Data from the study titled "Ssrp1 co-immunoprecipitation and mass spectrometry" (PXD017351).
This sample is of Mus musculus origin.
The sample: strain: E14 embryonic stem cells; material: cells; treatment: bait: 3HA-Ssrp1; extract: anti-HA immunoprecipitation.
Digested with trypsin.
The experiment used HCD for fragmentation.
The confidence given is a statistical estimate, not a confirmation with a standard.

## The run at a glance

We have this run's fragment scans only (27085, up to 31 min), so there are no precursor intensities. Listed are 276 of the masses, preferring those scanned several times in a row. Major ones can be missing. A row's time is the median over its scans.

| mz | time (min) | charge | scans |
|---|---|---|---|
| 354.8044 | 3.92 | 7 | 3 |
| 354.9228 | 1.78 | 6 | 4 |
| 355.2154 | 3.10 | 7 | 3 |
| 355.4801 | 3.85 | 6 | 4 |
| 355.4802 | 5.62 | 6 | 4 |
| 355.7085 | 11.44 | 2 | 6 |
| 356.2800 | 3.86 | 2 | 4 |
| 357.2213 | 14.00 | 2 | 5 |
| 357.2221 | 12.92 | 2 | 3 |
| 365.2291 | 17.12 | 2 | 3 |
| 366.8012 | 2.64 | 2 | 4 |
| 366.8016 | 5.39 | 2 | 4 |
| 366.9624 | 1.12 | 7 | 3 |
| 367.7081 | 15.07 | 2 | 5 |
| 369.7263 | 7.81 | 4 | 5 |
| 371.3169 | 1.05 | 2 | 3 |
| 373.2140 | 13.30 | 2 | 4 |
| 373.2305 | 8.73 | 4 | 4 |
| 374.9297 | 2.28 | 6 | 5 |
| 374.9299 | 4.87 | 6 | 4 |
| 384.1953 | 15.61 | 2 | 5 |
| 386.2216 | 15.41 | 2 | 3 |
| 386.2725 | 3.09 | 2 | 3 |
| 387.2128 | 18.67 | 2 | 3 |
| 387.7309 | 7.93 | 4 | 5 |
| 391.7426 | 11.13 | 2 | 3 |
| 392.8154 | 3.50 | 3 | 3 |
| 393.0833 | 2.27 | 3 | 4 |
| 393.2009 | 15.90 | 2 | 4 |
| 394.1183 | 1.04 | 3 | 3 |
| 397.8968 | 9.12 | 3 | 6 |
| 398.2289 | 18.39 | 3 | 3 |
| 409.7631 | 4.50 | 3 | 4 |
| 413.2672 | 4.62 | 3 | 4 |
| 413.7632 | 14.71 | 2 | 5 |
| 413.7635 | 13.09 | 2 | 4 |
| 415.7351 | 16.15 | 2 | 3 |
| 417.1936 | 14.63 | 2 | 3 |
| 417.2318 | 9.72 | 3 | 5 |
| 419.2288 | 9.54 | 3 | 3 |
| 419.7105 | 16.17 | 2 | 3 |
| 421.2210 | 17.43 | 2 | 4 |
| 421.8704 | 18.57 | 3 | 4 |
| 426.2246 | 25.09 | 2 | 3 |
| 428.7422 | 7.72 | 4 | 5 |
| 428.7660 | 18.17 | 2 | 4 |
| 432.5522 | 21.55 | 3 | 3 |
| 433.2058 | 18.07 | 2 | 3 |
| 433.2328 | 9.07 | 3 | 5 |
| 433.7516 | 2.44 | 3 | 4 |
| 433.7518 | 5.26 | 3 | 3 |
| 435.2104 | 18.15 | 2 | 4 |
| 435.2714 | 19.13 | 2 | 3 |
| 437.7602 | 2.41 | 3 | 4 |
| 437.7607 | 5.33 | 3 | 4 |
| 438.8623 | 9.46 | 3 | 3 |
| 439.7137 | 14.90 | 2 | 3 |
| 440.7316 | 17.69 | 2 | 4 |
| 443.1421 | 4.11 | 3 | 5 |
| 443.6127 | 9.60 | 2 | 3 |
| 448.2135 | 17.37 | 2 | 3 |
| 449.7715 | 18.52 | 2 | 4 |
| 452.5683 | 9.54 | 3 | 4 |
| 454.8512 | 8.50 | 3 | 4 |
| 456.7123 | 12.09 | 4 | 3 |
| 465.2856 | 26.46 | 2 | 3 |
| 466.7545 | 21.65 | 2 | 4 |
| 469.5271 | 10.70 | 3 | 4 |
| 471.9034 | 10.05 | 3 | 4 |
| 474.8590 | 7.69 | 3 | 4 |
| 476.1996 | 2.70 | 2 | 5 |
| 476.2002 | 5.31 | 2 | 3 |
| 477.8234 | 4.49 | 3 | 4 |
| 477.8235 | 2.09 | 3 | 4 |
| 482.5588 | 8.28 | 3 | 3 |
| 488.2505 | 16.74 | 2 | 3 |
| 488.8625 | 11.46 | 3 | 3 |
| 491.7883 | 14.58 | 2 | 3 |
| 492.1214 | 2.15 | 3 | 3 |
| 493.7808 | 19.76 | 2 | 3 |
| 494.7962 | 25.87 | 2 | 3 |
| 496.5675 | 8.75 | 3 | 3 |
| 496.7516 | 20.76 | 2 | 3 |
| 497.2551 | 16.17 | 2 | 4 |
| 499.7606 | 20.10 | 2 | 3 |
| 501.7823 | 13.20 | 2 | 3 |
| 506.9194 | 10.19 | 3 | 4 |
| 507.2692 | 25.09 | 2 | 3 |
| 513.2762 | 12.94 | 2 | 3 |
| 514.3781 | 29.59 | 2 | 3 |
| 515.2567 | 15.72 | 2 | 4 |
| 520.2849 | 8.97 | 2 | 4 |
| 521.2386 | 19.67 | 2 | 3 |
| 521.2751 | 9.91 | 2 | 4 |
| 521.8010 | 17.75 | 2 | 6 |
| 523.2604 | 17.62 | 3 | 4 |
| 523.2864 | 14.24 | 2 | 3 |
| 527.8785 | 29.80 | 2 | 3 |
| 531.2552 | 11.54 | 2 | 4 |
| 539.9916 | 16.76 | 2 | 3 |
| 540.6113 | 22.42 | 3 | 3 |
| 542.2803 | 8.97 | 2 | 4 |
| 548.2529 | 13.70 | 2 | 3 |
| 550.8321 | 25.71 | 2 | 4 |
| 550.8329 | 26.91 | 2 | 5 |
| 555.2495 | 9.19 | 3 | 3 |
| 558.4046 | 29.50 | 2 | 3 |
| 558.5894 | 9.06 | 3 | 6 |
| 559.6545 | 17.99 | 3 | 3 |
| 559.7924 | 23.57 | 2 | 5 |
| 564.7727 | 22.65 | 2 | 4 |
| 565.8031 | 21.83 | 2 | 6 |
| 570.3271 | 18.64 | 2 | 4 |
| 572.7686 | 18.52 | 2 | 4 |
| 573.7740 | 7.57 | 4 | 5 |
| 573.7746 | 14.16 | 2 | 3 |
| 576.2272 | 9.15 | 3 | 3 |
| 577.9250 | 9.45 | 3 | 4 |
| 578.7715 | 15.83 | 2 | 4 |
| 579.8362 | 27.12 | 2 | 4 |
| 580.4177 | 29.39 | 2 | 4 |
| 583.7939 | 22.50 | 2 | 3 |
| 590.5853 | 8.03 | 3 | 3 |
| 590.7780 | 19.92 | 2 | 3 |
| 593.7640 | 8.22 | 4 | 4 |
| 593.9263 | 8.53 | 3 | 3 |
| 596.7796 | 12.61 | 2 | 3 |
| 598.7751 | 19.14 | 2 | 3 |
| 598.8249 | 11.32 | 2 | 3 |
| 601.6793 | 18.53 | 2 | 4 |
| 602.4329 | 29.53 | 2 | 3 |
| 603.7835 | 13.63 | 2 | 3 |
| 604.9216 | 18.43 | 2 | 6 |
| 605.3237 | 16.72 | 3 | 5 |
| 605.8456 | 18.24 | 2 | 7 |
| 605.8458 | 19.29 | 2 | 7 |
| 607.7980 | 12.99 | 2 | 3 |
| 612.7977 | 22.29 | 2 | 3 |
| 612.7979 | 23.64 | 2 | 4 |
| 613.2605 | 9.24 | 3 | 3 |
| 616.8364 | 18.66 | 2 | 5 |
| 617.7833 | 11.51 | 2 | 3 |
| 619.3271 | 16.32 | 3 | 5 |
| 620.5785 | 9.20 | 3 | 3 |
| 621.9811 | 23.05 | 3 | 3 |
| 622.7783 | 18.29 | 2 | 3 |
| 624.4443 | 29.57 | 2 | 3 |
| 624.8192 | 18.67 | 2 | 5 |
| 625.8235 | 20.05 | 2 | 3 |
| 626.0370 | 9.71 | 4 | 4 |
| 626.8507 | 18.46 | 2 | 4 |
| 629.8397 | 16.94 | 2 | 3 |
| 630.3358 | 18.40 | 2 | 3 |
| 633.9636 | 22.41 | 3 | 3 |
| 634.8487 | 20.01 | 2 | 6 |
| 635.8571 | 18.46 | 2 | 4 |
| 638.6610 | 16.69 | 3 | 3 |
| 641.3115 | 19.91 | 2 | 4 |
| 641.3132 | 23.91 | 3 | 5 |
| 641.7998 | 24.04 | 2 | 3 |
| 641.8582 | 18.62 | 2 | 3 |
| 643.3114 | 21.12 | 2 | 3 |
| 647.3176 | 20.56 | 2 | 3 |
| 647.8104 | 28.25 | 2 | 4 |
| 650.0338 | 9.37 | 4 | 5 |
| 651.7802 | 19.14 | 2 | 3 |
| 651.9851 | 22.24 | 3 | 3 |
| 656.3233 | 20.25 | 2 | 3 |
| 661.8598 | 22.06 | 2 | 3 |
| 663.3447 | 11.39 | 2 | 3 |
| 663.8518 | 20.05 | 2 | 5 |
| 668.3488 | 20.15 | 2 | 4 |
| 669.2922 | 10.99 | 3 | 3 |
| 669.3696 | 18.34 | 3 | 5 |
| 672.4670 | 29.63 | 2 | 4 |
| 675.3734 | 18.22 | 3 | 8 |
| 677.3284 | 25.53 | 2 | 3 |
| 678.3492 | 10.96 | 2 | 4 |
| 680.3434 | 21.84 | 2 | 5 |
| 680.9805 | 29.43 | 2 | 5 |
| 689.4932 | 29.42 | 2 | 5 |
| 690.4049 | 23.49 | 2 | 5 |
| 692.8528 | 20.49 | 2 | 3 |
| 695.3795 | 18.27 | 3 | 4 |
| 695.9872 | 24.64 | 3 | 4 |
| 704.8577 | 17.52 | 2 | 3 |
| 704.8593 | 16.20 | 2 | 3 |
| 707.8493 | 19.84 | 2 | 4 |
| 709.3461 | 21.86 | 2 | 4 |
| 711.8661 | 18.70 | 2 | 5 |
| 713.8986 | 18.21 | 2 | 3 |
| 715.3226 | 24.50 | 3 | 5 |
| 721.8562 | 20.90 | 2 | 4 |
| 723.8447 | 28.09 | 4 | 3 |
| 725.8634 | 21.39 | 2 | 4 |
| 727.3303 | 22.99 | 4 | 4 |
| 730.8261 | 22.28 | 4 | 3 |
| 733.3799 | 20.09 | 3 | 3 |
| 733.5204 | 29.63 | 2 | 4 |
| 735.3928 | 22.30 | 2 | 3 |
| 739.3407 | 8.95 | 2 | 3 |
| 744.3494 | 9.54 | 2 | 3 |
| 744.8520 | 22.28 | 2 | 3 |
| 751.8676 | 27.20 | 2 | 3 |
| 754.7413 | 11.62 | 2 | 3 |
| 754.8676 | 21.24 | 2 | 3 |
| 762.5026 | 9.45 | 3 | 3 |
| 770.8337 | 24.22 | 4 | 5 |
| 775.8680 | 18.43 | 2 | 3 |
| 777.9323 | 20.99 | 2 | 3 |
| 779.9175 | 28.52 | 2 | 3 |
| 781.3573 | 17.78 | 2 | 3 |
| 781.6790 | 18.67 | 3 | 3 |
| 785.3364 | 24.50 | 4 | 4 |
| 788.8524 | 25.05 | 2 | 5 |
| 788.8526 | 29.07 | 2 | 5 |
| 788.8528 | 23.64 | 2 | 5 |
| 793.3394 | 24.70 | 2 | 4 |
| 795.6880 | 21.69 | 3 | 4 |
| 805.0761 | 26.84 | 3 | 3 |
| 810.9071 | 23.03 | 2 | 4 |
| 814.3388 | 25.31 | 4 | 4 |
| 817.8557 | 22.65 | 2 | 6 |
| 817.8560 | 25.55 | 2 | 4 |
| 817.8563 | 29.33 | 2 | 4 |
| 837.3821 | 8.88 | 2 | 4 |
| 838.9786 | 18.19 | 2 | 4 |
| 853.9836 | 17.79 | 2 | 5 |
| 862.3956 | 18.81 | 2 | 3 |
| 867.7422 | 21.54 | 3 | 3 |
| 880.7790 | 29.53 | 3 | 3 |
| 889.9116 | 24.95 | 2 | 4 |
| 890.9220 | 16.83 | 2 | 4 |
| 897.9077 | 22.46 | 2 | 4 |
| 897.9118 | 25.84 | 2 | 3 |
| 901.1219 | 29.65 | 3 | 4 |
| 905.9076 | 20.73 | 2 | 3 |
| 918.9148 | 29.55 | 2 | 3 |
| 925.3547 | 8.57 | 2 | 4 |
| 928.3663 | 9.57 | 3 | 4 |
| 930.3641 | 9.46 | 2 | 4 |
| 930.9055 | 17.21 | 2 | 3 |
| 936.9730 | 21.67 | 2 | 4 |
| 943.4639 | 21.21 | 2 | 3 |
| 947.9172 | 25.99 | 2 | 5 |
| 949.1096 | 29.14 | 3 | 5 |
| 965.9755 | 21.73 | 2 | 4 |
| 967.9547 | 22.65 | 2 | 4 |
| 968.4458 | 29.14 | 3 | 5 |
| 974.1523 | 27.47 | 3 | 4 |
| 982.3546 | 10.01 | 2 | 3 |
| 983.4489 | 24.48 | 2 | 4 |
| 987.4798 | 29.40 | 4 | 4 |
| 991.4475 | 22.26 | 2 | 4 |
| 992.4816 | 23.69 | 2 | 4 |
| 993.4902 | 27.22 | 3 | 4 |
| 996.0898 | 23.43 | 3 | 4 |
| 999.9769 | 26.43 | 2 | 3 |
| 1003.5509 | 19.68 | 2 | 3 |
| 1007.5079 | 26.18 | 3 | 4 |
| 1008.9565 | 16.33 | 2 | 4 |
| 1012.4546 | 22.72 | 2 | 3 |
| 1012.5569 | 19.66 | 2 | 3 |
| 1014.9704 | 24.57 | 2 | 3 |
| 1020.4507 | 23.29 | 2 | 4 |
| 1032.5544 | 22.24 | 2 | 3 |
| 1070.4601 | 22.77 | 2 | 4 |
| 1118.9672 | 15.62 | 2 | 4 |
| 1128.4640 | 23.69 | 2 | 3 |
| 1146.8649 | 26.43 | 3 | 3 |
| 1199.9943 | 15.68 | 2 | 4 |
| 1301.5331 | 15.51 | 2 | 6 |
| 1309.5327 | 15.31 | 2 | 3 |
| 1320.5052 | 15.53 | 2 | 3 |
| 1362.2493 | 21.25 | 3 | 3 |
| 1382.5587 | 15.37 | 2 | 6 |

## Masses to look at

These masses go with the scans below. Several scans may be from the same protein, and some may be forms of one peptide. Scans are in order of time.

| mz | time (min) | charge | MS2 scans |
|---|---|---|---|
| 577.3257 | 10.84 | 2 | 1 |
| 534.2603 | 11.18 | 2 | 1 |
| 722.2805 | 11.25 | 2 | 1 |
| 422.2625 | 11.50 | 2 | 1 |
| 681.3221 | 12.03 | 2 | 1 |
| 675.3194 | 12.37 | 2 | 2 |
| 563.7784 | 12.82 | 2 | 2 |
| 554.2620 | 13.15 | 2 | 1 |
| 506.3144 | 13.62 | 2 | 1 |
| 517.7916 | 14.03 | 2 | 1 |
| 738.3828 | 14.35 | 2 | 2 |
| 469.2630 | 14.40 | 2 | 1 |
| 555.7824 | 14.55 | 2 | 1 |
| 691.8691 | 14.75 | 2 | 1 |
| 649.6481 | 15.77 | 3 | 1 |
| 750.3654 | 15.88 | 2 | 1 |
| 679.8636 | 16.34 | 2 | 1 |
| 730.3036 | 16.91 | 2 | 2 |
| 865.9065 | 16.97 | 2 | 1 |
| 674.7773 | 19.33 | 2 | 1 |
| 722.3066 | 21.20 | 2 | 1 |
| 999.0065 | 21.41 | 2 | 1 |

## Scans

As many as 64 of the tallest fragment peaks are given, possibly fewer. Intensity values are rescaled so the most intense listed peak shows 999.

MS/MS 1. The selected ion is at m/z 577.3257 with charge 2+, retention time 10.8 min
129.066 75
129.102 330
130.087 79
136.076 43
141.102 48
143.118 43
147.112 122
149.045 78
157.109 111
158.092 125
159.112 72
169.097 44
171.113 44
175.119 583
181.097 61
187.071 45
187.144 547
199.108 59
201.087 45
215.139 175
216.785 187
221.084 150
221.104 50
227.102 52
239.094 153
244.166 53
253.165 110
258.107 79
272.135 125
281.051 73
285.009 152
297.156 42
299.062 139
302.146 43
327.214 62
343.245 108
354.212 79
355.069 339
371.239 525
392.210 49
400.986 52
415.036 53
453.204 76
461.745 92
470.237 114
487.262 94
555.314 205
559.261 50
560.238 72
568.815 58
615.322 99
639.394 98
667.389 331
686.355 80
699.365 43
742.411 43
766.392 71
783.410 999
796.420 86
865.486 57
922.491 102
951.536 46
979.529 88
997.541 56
Assignments: 175.119 is y1 +R; 487.262 is y4 +PTN; 615.322 is y6 +GA; 686.355 is y7 +A; 783.410 is y8 +P; 392.210 is y8 2+; 215.139 is b2 +TL; 371.239 is b3 +R; 667.389 is b7; 865.486 is b9 +PT; 979.529 is b10 +N; 157.109 is y1-H2O; 158.092 is y1-NH3; 272.135 is y2-NH3; 470.237 is y4-NH3; 922.491 is y9-NH3; 461.745 is y9-NH3 2+; 354.212 is b3-NH3; 187.144 is a2; 343.245 is a3; 639.394 is a7; 951.536 is a10; 568.815 is precursor-NH3 2+; 129.066 is int AG; 141.102 is int PA-CO; 169.097 is int PA; 171.113 is int PT-CO; 181.097 is int PT-H2O; 199.108 is int PT; 297.156 is int PAGA
Top hit: TLRPAGAPTNR (0.99)
From: Krueppel-like factor 4 (Klf4, Q60793)

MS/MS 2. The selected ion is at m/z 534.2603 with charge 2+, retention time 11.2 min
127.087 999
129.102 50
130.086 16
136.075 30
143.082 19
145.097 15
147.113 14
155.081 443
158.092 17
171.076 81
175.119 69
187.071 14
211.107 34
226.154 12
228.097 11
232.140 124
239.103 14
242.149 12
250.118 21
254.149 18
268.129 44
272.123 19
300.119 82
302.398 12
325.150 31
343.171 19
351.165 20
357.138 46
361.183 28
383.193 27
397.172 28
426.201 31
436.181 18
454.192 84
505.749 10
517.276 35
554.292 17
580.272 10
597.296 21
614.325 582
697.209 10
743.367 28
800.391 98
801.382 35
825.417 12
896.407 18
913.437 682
Assignments: 175.119 is y1 +R; 232.140 is y2 +G; 361.183 is y3 +E; 517.276 is y5 +GV; 614.325 is y6 +P; 743.367 is y7 +E; 800.391 is y8 +G; 913.437 is y9 +P[+15.9949]; 505.749 is y10 2+ +P; 155.081 is b2 +GP; 268.129 is b3 +P[+15.9949]; 325.150 is b4 +G; 454.192 is b5 +E; 158.092 is y1-NH3; 343.171 is y3-H2O; 597.296 is y6-NH3; 896.407 is y9-NH3; 250.118 is b3-H2O; 436.181 is b5-H2O; 127.087 is a2; 426.201 is a5; 143.082 is int P[+15.9949]G-CO; 171.076 is int P[+15.9949]G; 187.071 is int GE; 211.107 is int PP[+15.9949]; 254.149 is int PGV; 300.119 is int P[+15.9949]GE; 383.193 is int EPGV; 397.172 is int PP[+15.9949]GE
Top hit: GPP[+15.9949]GEPGVEGR (0.90)
From: Complement C1q subcomponent subunit C (C1qc, Q02105)

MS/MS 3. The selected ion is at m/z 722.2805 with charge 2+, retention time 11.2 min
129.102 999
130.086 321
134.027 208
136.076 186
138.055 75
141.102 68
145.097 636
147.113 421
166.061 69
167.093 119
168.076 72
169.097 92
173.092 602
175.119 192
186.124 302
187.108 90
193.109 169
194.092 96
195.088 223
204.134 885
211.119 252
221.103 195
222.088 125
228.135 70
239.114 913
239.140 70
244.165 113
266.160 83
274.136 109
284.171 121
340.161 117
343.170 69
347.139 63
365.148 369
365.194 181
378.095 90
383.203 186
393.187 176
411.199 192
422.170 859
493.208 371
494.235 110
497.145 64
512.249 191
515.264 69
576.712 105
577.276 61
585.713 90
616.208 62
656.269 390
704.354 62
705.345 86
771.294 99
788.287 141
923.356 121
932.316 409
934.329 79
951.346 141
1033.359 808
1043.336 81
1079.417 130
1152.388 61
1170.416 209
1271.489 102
Assignments: 147.113 is y1 +K; 204.134 is y2 +G; 365.148 is y3 +C[+58.0055]; 422.170 is y4 +G; 493.208 is y5 +A; 656.269 is y6 +Y; 771.294 is y7 +D; 932.316 is y8 +C[+58.0055]; 1033.359 is y9 +T; 1170.416 is y10 +H; 585.713 is y10 2+; 173.092 is b2 +TA; 274.136 is b3 +T; 411.199 is b4 +H; 512.249 is b5 +T; 788.287 is b7 +C[+58.0055]D; 951.346 is b8 +Y; 1079.417 is b10 +AG; 129.102 is y1-H2O; 130.086 is y1-NH3; 186.124 is y2-H2O; 187.108 is y2-NH3; 347.139 is y3-H2O; 576.712 is y10-H2O 2+; 393.187 is b4-H2O; 494.235 is b5-H2O; 145.097 is a2; 383.203 is a4; 923.356 is a8; 211.119 is int TH-CO; 221.103 is int TH-H2O; 239.114 is int TH; 340.161 is int THT; 378.095 is int TC[+58.0055]D; 136.076 is imm. Y
Top hit: TATHTC[+58.0055]DYAGC[+58.0055]GK (0.90)
From: Krueppel-like factor 4 (Klf4, Q60793)

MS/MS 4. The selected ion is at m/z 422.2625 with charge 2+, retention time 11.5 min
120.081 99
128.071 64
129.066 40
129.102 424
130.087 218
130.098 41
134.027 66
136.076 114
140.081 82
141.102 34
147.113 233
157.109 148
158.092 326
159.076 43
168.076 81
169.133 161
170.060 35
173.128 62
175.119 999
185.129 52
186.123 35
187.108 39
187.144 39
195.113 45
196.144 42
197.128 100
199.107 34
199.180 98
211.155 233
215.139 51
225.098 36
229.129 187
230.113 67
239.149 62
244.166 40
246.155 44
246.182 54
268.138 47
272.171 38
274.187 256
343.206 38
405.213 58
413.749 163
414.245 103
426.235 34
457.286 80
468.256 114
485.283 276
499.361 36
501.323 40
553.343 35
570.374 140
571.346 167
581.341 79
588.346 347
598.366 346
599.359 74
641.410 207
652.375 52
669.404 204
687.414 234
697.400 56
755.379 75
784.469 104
Assignments: 175.119 is y1 +R; 246.155 is y2 +A; 588.346 is y6; 687.414 is y7 +V; 343.206 is b3 +RVS; 414.245 is b4 +A; 485.283 is b5 +A; 598.366 is b6 +L; 669.404 is b7 +A; 157.109 is y1-H2O; 158.092 is y1-NH3; 229.129 is y2-NH3; 239.149 is b2-NH3; 468.256 is b5-NH3; 581.341 is b6-NH3; 652.375 is b7-NH3; 457.286 is a5; 570.374 is a6; 641.410 is a7; 413.749 is precursor-NH3 2+; 159.076 is int SA; 185.129 is int AL; 187.108 is int VS; 230.113 is int SAA
Top hit: RVSAALAR (0.99)
From: Undifferentiated embryonic cell transcription factor 1 (Utf1, Q6J1H4)

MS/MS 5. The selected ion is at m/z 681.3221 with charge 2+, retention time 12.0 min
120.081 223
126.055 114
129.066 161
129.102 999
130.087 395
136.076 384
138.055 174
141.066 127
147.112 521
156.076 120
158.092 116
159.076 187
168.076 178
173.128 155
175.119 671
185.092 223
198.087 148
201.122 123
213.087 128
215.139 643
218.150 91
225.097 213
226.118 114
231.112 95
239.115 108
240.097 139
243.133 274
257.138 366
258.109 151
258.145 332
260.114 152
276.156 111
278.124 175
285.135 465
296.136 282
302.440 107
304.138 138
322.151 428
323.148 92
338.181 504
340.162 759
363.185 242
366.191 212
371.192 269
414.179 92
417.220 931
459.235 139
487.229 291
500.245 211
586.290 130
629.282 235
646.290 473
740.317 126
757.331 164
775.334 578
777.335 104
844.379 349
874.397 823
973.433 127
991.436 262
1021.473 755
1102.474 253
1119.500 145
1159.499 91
Assignments: 147.112 is y1 +K; 276.156 is y2 +E; 363.185 is y3 +S; 500.245 is y4 +H; 629.282 is y5 +E; 844.379 is y7 +SQ; 991.436 is y8 +F; 1119.500 is y9 +Q; 243.133 is b2 +IE; 371.192 is b3 +Q; 129.102 is y1-H2O; 130.087 is y1-NH3; 258.145 is y2-H2O; 740.317 is y6-NH3; 414.179 is y7-NH3 2+; 973.433 is y8-H2O; 487.229 is y8-H2O 2+; 1102.474 is y9-NH3; 215.139 is a2; 120.081 is imm. F
Top hit: IEQFSQEHSEK (0.99)
From: CWF19-like protein 2 (Cwf19l2, Q8BG79)

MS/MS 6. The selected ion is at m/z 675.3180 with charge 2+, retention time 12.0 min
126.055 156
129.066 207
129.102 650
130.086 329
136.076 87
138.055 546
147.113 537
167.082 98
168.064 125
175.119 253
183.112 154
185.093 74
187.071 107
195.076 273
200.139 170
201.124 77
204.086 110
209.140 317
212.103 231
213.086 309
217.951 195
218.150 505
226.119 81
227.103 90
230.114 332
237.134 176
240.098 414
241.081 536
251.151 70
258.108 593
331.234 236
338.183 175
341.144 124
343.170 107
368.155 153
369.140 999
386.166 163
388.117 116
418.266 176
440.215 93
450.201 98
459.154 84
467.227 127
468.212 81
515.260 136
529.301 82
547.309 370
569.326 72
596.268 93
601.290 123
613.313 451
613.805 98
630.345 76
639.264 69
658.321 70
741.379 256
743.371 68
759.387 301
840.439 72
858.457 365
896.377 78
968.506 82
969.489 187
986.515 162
Assignments: no ion series assigned
Top hit: not identified

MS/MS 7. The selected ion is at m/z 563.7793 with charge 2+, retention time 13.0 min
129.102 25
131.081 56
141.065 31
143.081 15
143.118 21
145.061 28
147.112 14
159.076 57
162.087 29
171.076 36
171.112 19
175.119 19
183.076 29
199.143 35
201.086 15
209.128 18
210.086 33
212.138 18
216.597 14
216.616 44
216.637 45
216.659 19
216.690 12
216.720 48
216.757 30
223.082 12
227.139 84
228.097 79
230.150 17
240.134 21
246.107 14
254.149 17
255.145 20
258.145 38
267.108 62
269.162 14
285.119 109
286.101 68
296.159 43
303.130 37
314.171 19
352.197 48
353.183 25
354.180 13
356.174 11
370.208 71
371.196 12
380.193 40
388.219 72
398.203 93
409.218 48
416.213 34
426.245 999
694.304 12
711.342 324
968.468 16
Assignments: 175.119 is y1 +R; 426.245 is y4 +PGP; 711.342 is y7 +P[+15.9949]GD; 356.174 is y7 2+; 159.076 is b2 +GT; 246.107 is b3 +S; 303.130 is b4 +G; 416.213 is b5 +L; 255.145 is y2-NH3; 409.218 is y4-NH3; 141.065 is b2-H2O; 228.097 is b3-H2O; 285.119 is b4-H2O; 398.203 is b5-H2O; 131.081 is a2; 388.219 is a5; 143.081 is int P[+15.9949]G-CO; 143.118 is int GL-CO; 145.061 is int SG; 171.076 is int P[+15.9949]G; 171.112 is int GL; 199.143 is int LP[+15.9949]-CO; 227.139 is int LP[+15.9949]; 240.134 is int SGL-H2O; 258.145 is int SGL; 286.101 is int P[+15.9949]GD
Top hit: GTSGLP[+15.9949]GDPGPR (0.70); else anything else (0.30)
From: Complement C1q subcomponent subunit C (C1qc, Q02105), if the peptide is right

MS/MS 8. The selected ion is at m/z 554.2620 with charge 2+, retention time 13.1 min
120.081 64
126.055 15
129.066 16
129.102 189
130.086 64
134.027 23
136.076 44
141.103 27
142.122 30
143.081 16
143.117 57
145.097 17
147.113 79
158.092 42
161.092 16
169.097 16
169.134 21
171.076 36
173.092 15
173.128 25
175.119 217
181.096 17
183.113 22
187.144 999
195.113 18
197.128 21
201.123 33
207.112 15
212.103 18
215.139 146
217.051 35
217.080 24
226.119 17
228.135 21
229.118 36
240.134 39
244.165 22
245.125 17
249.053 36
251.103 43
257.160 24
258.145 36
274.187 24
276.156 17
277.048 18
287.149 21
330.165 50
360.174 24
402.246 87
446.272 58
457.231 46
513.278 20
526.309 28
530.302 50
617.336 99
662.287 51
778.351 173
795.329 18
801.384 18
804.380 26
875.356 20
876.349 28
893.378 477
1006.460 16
Assignments: 175.119 is y1 +R; 274.187 is y2 +V; 402.246 is y4 +GA; 530.302 is y5 +Q; 617.336 is y6 +S; 778.351 is y7 +C[+58.0055]; 893.378 is y8 +D; 1006.460 is y9 +L; 215.139 is b2 +TL; 330.165 is b3 +D; 158.092 is y1-NH3; 257.160 is y2-NH3; 513.278 is y5-NH3; 876.349 is y8-NH3; 197.128 is b2-H2O; 187.144 is a2; 129.066 is int GA; 201.123 is int LD-CO; 228.135 is int GAV; 229.118 is int LD; 249.053 is int C[+58.0055]S; 277.048 is int DC[+58.0055]
Top hit: TLDC[+58.0055]SQGAVR (0.90)
From: WD repeat domain-containing protein 83 (Wdr83, Q9DAJ4)

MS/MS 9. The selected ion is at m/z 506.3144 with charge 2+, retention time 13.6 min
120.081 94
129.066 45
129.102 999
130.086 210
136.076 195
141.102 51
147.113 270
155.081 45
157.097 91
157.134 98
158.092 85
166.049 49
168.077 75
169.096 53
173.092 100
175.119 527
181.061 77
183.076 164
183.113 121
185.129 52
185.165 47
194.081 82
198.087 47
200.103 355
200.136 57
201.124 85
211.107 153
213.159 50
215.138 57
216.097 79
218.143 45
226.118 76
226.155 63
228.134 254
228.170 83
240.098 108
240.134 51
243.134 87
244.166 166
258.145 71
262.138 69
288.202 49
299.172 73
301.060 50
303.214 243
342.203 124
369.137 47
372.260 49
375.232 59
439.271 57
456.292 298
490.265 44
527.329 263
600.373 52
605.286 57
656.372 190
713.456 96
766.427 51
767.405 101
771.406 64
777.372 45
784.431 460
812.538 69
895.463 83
Assignments: 147.113 is y1 +K; 244.166 is y2 +P; 372.260 is y3 +K; 600.373 is y5 +EV; 713.456 is y6 +L; 200.103 is b2 +AQ; 299.172 is b3 +V; 129.102 is y1-H2O; 130.086 is y1-NH3; 226.155 is y2-H2O; 183.076 is b2-NH3
Top hit: AQVLEVKPK (0.99)
From: Cell cycle checkpoint protein RAD17 (Rad17, Q6NXW6)
Probable second peptide in the scan: VQQEAPALR (2+, m/z 506.28): 175.119 is y1; 228.134 is b2; 288.202 is y2; 456.292 is y4; 527.329 is y5; 656.372 is y6; 784.431 is y7

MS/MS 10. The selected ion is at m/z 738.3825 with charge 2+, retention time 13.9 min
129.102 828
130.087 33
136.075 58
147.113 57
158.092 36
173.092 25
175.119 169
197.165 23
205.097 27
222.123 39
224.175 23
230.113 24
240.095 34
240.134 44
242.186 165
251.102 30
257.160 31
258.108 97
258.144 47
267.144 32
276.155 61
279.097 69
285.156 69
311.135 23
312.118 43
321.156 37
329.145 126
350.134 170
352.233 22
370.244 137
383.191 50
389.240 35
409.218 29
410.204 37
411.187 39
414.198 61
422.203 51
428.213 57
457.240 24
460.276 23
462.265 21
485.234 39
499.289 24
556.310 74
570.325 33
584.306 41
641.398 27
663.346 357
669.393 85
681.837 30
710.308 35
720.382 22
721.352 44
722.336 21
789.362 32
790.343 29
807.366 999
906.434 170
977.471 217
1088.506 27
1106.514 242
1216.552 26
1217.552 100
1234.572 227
Assignments: 175.119 is y1 +R; 462.265 is y4 +TVS; 710.308 is y6 +SC[+58.0055]; 807.366 is y7 +P; 906.434 is y8 +V; 977.471 is y9 +A; 1106.514 is y10 +E; 1234.572 is y11 +Q; 681.837 is y12 2+ +K; 242.186 is b2 +IK; 370.244 is b3 +Q; 499.289 is b4 +E; 570.325 is b5 +A; 669.393 is b6 +V; 158.092 is y1-NH3; 789.362 is y7-H2O; 790.343 is y7-NH3; 1088.506 is y10-H2O; 1216.552 is y11-H2O; 1217.552 is y11-NH3; 224.175 is b2-H2O; 352.233 is b3-H2O; 641.398 is a6; 230.113 is int QE-CO; 240.095 is int QE-H2O; 257.160 is int KQ; 258.108 is int QE; 311.135 is int QEA-H2O; 329.145 is int QEA; 428.213 is int QEAV; 457.240 is int KQEA
Top hit: IKQEAVPSC[+58.0055]TVSR (0.90)
From: Krueppel-like factor 4 (Klf4, Q60793)

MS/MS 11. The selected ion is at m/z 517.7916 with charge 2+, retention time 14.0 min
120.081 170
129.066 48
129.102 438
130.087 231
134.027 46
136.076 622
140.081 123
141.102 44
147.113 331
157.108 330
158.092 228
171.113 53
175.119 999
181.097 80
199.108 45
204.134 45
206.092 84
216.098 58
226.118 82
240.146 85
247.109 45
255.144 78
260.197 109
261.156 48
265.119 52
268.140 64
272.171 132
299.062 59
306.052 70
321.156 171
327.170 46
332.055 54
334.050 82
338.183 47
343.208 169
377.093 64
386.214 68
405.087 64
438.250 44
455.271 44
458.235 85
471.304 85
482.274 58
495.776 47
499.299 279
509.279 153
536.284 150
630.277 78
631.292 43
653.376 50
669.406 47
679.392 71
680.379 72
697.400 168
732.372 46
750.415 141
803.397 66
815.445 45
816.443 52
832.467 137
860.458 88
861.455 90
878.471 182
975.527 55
Assignments: 175.119 is y1 +R; 338.183 is y2 +Y; 536.284 is y4 +PT; 750.415 is y6 +TL; 878.471 is y7 +Q; 386.214 is b3 +RQT; 499.299 is b4 +L; 697.400 is b6 +PT; 860.458 is b7 +Y; 157.108 is y1-H2O; 158.092 is y1-NH3; 321.156 is y2-NH3; 861.455 is y7-NH3; 268.140 is b2-NH3; 482.274 is b4-NH3; 679.392 is b6-H2O; 680.379 is b6-NH3; 471.304 is a4; 669.406 is a6; 832.467 is a7; 509.279 is precursor-NH3 2+; 171.113 is int PT-CO; 181.097 is int PT-H2O; 199.108 is int PT; 247.109 is int TY-H2O; 265.119 is int TY; 136.076 is imm. Y
Top hit: RQTLPTYR (0.99)
From: Undifferentiated embryonic cell transcription factor 1 (Utf1, Q6J1H4)

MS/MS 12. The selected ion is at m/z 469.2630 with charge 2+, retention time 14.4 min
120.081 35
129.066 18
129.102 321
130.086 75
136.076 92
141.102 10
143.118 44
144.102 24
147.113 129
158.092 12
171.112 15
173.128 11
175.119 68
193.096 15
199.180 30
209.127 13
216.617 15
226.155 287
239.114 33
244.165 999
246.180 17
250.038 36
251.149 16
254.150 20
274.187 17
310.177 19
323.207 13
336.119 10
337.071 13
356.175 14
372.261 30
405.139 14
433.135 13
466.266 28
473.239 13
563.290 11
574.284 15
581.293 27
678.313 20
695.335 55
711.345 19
Assignments: 147.113 is y1 +K; 310.177 is y2 +Y; 473.239 is y3 +Y; 574.284 is y4 +T; 711.345 is y5 +H; 356.175 is y5 2+; 129.102 is y1-H2O; 130.086 is y1-NH3; 199.180 is a2; 136.076 is imm. Y
Top hit: ILHTYYK (0.90)
From: Eukaryotic translation initiation factor 3 subunit C (Eif3c, Q8R1B4)

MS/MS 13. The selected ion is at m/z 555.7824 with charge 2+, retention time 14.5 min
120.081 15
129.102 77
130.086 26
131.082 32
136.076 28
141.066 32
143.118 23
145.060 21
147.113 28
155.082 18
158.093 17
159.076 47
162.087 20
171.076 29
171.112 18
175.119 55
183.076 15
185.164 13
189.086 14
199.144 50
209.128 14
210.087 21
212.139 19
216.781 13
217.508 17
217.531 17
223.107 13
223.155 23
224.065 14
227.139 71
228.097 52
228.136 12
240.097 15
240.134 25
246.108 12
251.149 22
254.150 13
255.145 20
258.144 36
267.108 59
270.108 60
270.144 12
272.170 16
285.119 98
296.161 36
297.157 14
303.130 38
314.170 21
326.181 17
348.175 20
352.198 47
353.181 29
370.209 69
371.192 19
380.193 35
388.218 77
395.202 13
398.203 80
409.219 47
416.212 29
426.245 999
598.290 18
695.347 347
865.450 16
Assignments: 175.119 is y1 +R; 272.170 is y2 +P; 426.245 is y4 +PG; 598.290 is y6 +GD; 695.347 is y7 +P; 348.175 is y7 2+; 865.450 is y9 +GL; 159.076 is b2 +GT; 246.108 is b3 +S; 303.130 is b4 +G; 416.212 is b5 +L; 158.093 is y1-NH3; 255.145 is y2-NH3; 409.219 is y4-NH3; 141.066 is b2-H2O; 228.097 is b3-H2O; 285.119 is b4-H2O; 398.203 is b5-H2O; 131.082 is a2; 388.218 is a5; 143.118 is int GL-CO; 145.060 is int SG; 155.082 is int PG; 171.076 is int TS-H2O; 171.112 is int GL; 189.086 is int TS; 240.134 is int SGL-H2O; 258.144 is int SGL; 270.108 is int PGD
Top hit: GTSGLPGDPGPR (0.99)
From: Complement C1q subcomponent subunit C (C1qc, Q02105)

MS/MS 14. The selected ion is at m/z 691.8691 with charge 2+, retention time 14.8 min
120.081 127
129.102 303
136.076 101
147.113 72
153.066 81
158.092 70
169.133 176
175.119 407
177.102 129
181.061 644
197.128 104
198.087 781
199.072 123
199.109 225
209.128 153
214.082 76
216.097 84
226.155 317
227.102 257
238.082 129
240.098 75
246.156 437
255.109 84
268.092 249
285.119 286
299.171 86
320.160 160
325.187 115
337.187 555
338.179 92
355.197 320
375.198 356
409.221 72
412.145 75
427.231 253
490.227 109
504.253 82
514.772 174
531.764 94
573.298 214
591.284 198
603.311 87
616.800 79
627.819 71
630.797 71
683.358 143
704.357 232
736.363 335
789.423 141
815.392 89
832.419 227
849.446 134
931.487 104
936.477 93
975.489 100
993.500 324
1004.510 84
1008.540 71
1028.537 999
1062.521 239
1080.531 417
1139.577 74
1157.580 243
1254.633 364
Assignments: 175.119 is y1 +R; 246.156 is y2 +A; 375.198 is y3 +E; 490.227 is y4 +D; 603.311 is y5 +L; 704.357 is y6 +T; 832.419 is y7 +Q; 931.487 is y8 +V; 1028.537 is y9 +P; 514.772 is y9 2+; 1157.580 is y10 +E; 1254.633 is y11 +P; 627.819 is y11 2+; 226.155 is b2 +KP; 355.197 is b3 +E; 1008.540 is b9; 158.092 is y1-NH3; 815.392 is y7-NH3; 1139.577 is y10-H2O; 209.128 is b2-NH3; 337.187 is b3-H2O; 683.358 is precursor-NH3 2+; 169.133 is int PV-CO; 197.128 is int PV; 199.109 is int PE-CO; 227.102 is int PE; 325.187 is int PVQ
Top hit: KPEPVQTLDEAR (0.99)
From: WD repeat domain-containing protein 83 (Wdr83, Q9DAJ4)

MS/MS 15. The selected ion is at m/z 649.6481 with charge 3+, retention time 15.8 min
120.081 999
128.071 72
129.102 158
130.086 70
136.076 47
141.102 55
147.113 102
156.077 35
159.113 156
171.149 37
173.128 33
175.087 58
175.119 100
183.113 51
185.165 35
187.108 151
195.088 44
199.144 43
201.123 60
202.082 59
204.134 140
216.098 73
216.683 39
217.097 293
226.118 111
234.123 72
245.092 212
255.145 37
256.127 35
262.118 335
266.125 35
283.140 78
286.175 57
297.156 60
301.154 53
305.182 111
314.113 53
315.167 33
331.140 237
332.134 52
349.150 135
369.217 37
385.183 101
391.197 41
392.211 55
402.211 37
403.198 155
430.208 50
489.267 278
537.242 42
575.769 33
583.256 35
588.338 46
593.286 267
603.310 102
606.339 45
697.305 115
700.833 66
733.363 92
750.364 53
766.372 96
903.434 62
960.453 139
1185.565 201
Assignments: 147.113 is y1 +K; 204.134 is y2 +G; 305.182 is y3 +T; 392.211 is y4 +S; 489.267 is y5 +P; 603.310 is y6 +N; 766.372 is y7 +Y; 903.434 is y8 +H; 960.453 is y9 +G; 1185.565 is y11 +PQ; 593.286 is y11 2+; 700.833 is y13 2+ +TN; 750.364 is y14 2+ +V; 262.118 is b2 +FN; 349.150 is b3 +S; 129.102 is y1-H2O; 130.086 is y1-NH3; 187.108 is y2-NH3; 245.092 is b2-NH3; 331.140 is b3-H2O; 430.208 is b4-H2O; 234.123 is a2; 171.149 is int VV-CO; 173.128 is int VT-CO; 183.113 is int VT-H2O; 195.088 is int GH; 199.144 is int VV; 201.123 is int VT; 202.082 is int NS; 216.098 is int TN; 226.118 is int PQ; 283.140 is int PQG; 286.175 is int SVV; 297.156 is int VTN-H2O; 315.167 is int VTN; 697.305 is int PQGHYN; 120.081 is imm. F; 136.076 is imm. Y
Top hit: FNSVVTNPQGHYNPSTGK (0.99)
From: Complement C1q subcomponent subunit C (C1qc, Q02105)

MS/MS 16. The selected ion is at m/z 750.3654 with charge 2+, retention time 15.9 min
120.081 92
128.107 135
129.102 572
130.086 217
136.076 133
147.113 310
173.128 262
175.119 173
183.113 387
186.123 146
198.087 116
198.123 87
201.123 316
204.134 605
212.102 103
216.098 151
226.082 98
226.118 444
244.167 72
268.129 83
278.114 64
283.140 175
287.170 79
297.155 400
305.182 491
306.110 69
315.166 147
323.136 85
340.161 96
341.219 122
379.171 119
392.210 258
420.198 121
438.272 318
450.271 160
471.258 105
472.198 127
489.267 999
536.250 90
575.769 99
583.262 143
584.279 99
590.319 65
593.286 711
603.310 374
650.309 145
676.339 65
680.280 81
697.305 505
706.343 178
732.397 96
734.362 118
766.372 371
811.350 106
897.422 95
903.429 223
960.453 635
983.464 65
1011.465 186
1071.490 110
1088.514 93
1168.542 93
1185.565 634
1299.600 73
Against scan 15, the neutral mass is about 447.21 Da lighter. Recurring here: that scan's y4, y5, y6, y7, y8, y9, y11 and y11 2+.
Assignments: 147.113 is y1 +K; 204.134 is y2 +G; 305.182 is y3 +T; 392.210 is y4 +S; 489.267 is y5 +P; 603.310 is y6 +N; 766.372 is y7 +Y; 903.429 is y8 +H; 960.453 is y9 +G; 1088.514 is y10 +Q; 1185.565 is y11 +P; 593.286 is y11 2+; 1299.600 is y12 +N; 650.309 is y12 2+; 201.123 is b2 +VT; 315.166 is b3 +N; 734.362 is b7; 897.422 is b8 +Y; 1011.465 is b9 +N; 129.102 is y1-H2O; 130.086 is y1-NH3; 186.123 is y2-H2O; 471.258 is y5-H2O; 1071.490 is y10-NH3; 536.250 is y10-NH3 2+; 1168.542 is y11-NH3; 584.279 is y11-H2O 2+; 183.113 is b2-H2O; 297.155 is b3-H2O; 173.128 is a2; 287.170 is a3; 983.464 is a9; 198.087 is int TN-H2O; 198.123 is int PQ-CO; 212.102 is int NP; 216.098 is int TN; 226.118 is int PQ; 278.114 is int YN; 283.140 is int PQG; 340.161 is int NPQ; 420.198 is int PQGH; 472.198 is int GHYN; 583.262 is int PQGHY; 697.305 is int PQGHYN; 136.076 is imm. Y
Top hit: VTNPQGHYNPSTGK (0.99)
From: Complement C1q subcomponent subunit C (C1qc, Q02105)

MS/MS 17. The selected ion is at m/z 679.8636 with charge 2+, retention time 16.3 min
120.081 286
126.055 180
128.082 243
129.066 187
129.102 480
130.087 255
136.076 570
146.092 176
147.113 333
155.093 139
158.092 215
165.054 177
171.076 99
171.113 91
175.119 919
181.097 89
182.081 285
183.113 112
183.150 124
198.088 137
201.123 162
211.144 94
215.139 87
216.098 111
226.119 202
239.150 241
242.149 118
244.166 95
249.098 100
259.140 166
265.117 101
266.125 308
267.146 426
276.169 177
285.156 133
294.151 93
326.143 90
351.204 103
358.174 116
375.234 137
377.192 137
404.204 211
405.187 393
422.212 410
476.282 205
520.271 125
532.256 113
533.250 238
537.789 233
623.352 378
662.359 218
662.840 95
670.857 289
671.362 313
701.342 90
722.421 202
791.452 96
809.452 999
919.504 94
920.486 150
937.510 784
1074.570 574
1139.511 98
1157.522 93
Assignments: 175.119 is y1 +R; 276.169 is y2 +T; 375.234 is y3 +V; 476.282 is y4 +T; 623.352 is y5 +F; 722.421 is y6 +V; 809.452 is y7 +S; 937.510 is y8 +Q; 1074.570 is y9 +H; 537.789 is y9 2+; 285.156 is b2 +QK[+27.9949]; 422.212 is b3 +H; 158.092 is y1-NH3; 259.140 is y2-NH3; 919.504 is y8-H2O; 920.486 is y8-NH3; 267.146 is b2-H2O; 404.204 is b3-H2O; 405.187 is b3-NH3; 533.250 is b4-NH3; 670.857 is precursor-H2O 2+; 183.113 is int TV-H2O; 198.088 is int QS-H2O; 201.123 is int TV; 216.098 is int QS; 266.125 is int HQ; 120.081 is imm. F; 671.362 is precursor-H2O 2+ isotope
Top hit: QK[+27.9949]HQSVFTVTR (0.90)
From: Complement C1q subcomponent subunit C (C1qc, Q02105)

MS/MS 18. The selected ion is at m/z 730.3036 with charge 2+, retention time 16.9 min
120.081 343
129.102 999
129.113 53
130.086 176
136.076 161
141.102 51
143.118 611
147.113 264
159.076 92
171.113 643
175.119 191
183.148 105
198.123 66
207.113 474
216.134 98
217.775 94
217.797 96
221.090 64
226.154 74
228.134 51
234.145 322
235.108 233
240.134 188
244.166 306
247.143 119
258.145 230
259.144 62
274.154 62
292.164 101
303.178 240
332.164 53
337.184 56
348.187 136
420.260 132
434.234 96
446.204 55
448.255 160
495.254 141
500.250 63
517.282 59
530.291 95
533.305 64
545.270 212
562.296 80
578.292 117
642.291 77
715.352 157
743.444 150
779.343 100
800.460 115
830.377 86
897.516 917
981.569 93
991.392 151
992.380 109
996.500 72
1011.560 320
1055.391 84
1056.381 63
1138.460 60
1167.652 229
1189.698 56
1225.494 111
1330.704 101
Assignments: 147.113 is y1 +K; 234.145 is y2 +S; 348.187 is y3 +N; 495.254 is y4 +F; 642.291 is y5 +M[+15.9949]; 779.343 is y6 +H; 1055.391 is y8 +C[+58.0055]D; 171.113 is b2 +VA; 258.145 is b3 +S; 129.102 is y1-H2O; 130.086 is y1-NH3; 216.134 is y2-H2O; 578.292 is y5-CH4SO; 715.352 is y6-CH4SO; 830.377 is y7-CH4SO; 991.392 is y8-CH4SO; 1138.460 is y9-CH4SO; 1225.494 is y10-CH4SO; 240.134 is b3-H2O; 143.118 is a2; 120.081 is imm. F
Top hit: VASFC[+58.0055]DHM[+15.9949]FNSK (0.90)
From: Complement C1q subcomponent subunit C (C1qc, Q02105)

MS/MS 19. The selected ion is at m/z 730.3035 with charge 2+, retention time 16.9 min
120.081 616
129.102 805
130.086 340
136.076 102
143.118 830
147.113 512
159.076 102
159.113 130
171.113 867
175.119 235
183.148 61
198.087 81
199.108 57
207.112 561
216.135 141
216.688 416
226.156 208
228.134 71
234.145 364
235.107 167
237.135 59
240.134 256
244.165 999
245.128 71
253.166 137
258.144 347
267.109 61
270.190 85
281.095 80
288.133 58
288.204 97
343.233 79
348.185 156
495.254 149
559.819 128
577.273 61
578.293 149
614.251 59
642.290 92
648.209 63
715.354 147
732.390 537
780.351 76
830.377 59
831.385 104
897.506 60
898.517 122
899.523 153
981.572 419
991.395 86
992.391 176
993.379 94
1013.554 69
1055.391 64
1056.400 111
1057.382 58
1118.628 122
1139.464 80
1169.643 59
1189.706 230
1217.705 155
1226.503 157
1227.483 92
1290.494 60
Same precursor as scan 18 and at about the same time. The peaks in common include that scan's b2, b3, y1, y2, y3, y4, y5 and y8.
Assignments: 147.113 is y1 +K; 234.145 is y2 +S; 348.185 is y3 +N; 495.254 is y4 +F; 642.290 is y5 +M[+15.9949]; 1055.391 is y8 +C[+58.0055]DH; 171.113 is b2 +VA; 258.144 is b3 +S; 129.102 is y1-H2O; 130.086 is y1-NH3; 216.135 is y2-H2O; 578.293 is y5-CH4SO; 715.354 is y6-CH4SO; 830.377 is y7-CH4SO; 991.395 is y8-CH4SO; 240.134 is b3-H2O; 143.118 is a2; 120.081 is imm. F
Top hit: VASFC[+58.0055]DHM[+15.9949]FNSK (0.90)
From: Complement C1q subcomponent subunit C (C1qc, Q02105)

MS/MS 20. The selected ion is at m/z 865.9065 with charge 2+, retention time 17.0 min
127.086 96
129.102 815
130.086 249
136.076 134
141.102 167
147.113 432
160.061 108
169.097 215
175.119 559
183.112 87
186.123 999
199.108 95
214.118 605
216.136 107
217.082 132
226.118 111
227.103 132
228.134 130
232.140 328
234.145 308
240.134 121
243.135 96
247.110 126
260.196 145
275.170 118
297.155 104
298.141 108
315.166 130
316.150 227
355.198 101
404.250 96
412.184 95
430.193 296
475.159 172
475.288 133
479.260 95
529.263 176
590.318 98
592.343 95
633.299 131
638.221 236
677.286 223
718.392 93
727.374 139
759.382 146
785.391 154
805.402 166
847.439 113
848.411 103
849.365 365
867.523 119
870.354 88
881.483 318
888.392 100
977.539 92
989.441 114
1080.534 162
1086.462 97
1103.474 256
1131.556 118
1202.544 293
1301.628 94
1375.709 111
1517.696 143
Assignments: 147.113 is y1 +K; 234.145 is y2 +S; 404.250 is y4 +GI; 475.288 is y5 +A; 590.318 is y6 +D; 727.374 is y7 +H; 888.392 is y8 +C[+58.0055]; 989.441 is y9 +T; 1103.474 is y10 +N; 1202.544 is y11 +V; 1301.628 is y12 +V; 1517.696 is y14 +TD; 214.118 is b2 +NV; 315.166 is b3 +T; 430.193 is b4 +D; 529.263 is b5 +V; 129.102 is y1-H2O; 130.086 is y1-NH3; 216.136 is y2-H2O; 1086.462 is y10-NH3; 297.155 is b3-H2O; 298.141 is b3-NH3; 412.184 is b4-H2O; 186.123 is a2; 217.082 is int TD; 316.150 is int VTD
Top hit: NVTDVVNTC[+58.0055]HDAGISK (0.90)
From: RNA-splicing ligase RtcB homolog (Rtcb, Q99LF4)

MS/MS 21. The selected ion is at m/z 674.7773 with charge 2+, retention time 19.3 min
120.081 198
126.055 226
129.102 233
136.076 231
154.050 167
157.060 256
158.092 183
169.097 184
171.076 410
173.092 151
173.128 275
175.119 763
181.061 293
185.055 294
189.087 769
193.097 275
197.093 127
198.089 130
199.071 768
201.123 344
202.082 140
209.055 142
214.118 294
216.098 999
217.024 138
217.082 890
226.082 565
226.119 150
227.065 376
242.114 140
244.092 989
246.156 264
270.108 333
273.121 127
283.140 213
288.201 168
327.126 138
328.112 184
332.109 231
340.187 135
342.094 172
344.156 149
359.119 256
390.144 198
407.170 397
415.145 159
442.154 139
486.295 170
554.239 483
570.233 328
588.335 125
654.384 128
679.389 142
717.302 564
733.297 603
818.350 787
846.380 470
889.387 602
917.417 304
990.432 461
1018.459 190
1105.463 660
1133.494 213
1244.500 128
Assignments: 175.119 is y1 +R; 246.156 is y2 +A; 407.170 is y3 +C[+58.0055]; 554.239 is y4 +F; 717.302 is y5 +Y; 818.350 is y6 +T; 889.387 is y7 +A; 990.432 is y8 +T; 1105.463 is y9 +D; 244.092 is b2 +NE; 359.119 is b3 +D; 158.092 is y1-NH3; 390.144 is y3-NH3; 226.082 is b2-H2O; 227.065 is b2-NH3; 342.094 is b3-NH3; 442.154 is b4-H2O; 216.098 is a2; 173.092 is int TA; 189.087 is int DT-CO; 199.071 is int DT-H2O; 217.082 is int DT; 120.081 is imm. F; 136.076 is imm. Y
Top hit: NEDTATYFC[+58.0055]AR (0.90)
From: Anti-V3 immunglobulin heavy chain (A0A978W7D4)

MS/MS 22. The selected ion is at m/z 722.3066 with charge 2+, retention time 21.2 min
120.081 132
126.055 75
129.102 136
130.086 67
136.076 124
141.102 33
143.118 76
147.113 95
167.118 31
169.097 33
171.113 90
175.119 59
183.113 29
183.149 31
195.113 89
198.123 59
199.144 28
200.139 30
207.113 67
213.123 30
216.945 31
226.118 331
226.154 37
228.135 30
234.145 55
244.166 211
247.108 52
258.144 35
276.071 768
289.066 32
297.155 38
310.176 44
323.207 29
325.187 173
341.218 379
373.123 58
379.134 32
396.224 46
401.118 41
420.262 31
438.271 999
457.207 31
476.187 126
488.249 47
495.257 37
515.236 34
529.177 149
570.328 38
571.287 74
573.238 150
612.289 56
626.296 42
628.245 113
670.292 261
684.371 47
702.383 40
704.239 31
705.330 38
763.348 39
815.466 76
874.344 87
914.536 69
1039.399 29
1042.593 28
Relative to scan 19, this peptide measures about 15.99 Da lighter. Shared peaks include that scan's b2, b3, y1, y2 and y4. Shifted by that mass: scan 19's y5 to 626.296, y8 to 1039.399.
Assignments: 147.113 is y1 +K; 234.145 is y2 +S; 495.257 is y4 +FN; 626.296 is y5 +M; 763.348 is y6 +H; 1039.399 is y8 +C[+58.0055]D; 171.113 is b2 +VA; 258.144 is b3 +S; 129.102 is y1-H2O; 130.086 is y1-NH3; 628.245 is y10-H2O 2+; 143.118 is a2; 120.081 is imm. F
Top hit: VASFC[+58.0055]DHMFNSK (0.90)
From: Complement C1q subcomponent subunit C (C1qc, Q02105)

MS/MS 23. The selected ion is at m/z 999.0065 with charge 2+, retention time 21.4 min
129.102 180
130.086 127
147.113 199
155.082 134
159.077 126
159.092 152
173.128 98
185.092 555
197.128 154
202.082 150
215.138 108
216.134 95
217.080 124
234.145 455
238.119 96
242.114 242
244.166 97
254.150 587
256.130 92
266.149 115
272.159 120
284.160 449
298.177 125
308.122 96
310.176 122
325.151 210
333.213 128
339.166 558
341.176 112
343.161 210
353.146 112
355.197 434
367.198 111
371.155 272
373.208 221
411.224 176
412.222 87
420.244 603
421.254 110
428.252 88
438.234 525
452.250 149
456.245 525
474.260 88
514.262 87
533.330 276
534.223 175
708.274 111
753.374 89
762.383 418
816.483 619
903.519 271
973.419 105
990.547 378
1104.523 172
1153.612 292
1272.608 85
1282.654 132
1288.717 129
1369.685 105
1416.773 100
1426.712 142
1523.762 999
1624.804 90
Assignments: 147.113 is y1 +K; 234.145 is y2 +S; 333.213 is y3 +V; 420.244 is y4 +S; 533.330 is y5 +I; 816.483 is y8 +PSV; 903.519 is y9 +S; 990.547 is y10 +S; 1153.612 is y11 +Y; 1282.654 is y12 +E; 1369.685 is y13 +S; 1426.712 is y14 +G; 1523.762 is y15 +P; 762.383 is y15 2+; 1624.804 is y16 +T; 159.077 is b2 +AS; 272.159 is b3 +L; 373.208 is b4 +T; 474.260 is b5 +T; 129.102 is y1-H2O; 130.086 is y1-NH3; 216.134 is y2-H2O; 753.374 is y15-H2O 2+; 254.150 is b3-H2O; 355.197 is b4-H2O; 456.245 is b5-H2O; 244.166 is a3; 155.082 is int PG; 185.092 is int SP; 197.128 is int LT-H2O; 215.138 is int LT; 217.080 is int SE; 238.119 is int TPG-H2O; 242.114 is int PGS; 256.130 is int TPG; 266.149 is int PSV-H2O; 284.160 is int PSV; 343.161 is int TPGS; 371.155 is int PGSE; 534.223 is int PGSEY
Top hit: ASLTTPGSEYSSPSVISVSK (0.99)
From: Krueppel-like factor 4 (Klf4, Q60793)

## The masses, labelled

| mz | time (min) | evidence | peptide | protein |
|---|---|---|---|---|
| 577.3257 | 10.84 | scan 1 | TLRPAGAPTNR | Klf4 |
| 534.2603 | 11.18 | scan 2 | GPP[+15.9949]GEPGVEGR | C1qc |
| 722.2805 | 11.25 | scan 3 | TATHTC[+58.0055]DYAGC[+58.0055]GK | Klf4 |
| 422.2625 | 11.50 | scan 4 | RVSAALAR | Utf1 |
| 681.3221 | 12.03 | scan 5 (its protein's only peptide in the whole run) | IEQFSQEHSEK | Cwf19l2 (rests on one peptide) |
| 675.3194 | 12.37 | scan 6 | not assigned | - |
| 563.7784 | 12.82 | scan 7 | GTSGLP[+15.9949]GDPGPR (uncertain) | C1qc, if the peptide is right |
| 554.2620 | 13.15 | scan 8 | TLDC[+58.0055]SQGAVR | Wdr83 |
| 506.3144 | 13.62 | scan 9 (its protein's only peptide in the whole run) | AQVLEVKPK | Rad17 (rests on one peptide) |
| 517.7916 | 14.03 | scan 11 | RQTLPTYR | Utf1 |
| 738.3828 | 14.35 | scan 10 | IKQEAVPSC[+58.0055]TVSR | Klf4 |
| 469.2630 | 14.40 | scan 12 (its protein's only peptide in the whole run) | ILHTYYK | Eif3c (rests on one peptide) |
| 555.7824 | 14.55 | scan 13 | GTSGLPGDPGPR | C1qc |
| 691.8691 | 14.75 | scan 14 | KPEPVQTLDEAR | Wdr83 |
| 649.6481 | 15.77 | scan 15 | FNSVVTNPQGHYNPSTGK | C1qc |
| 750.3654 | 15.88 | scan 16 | VTNPQGHYNPSTGK | C1qc |
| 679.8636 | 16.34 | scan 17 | QK[+27.9949]HQSVFTVTR | C1qc |
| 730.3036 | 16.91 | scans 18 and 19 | VASFC[+58.0055]DHM[+15.9949]FNSK | C1qc |
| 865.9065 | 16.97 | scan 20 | NVTDVVNTC[+58.0055]HDAGISK | Rtcb |
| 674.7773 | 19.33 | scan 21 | NEDTATYFC[+58.0055]AR | Anti-V3 immunglobulin heavy chain (A0A978W7D4) |
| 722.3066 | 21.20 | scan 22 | VASFC[+58.0055]DHMFNSK | C1qc |
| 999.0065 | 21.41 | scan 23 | ASLTTPGSEYSSPSVISVSK | Klf4 |

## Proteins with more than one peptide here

- Scans 1, 3, 10 and 23: 4 peptides of Krueppel-like factor 4 (Klf4, Q60793). These scans cover residues 33-43, 230-249, 274-286 and 397-409 of its 483 residues.
- Scans 2, 13, 15, 16, 17, 18, 19 and 22: 6 peptides of Complement C1q subcomponent subunit C (C1qc, Q02105). These scans cover residues 92-114, 117-127, 141-158 and 190-201 of its 246 residues. Scan 7 may belong here too.
- Scans 4 and 11: 2 peptides of Undifferentiated embryonic cell transcription factor 1 (Utf1, Q6J1H4). These scans cover residues 89-104 of its 339 residues.
- Scans 8 and 14: 2 peptides of WD repeat domain-containing protein 83 (Wdr83, Q9DAJ4). These scans cover residues 20-29 and 142-153 of its 315 residues.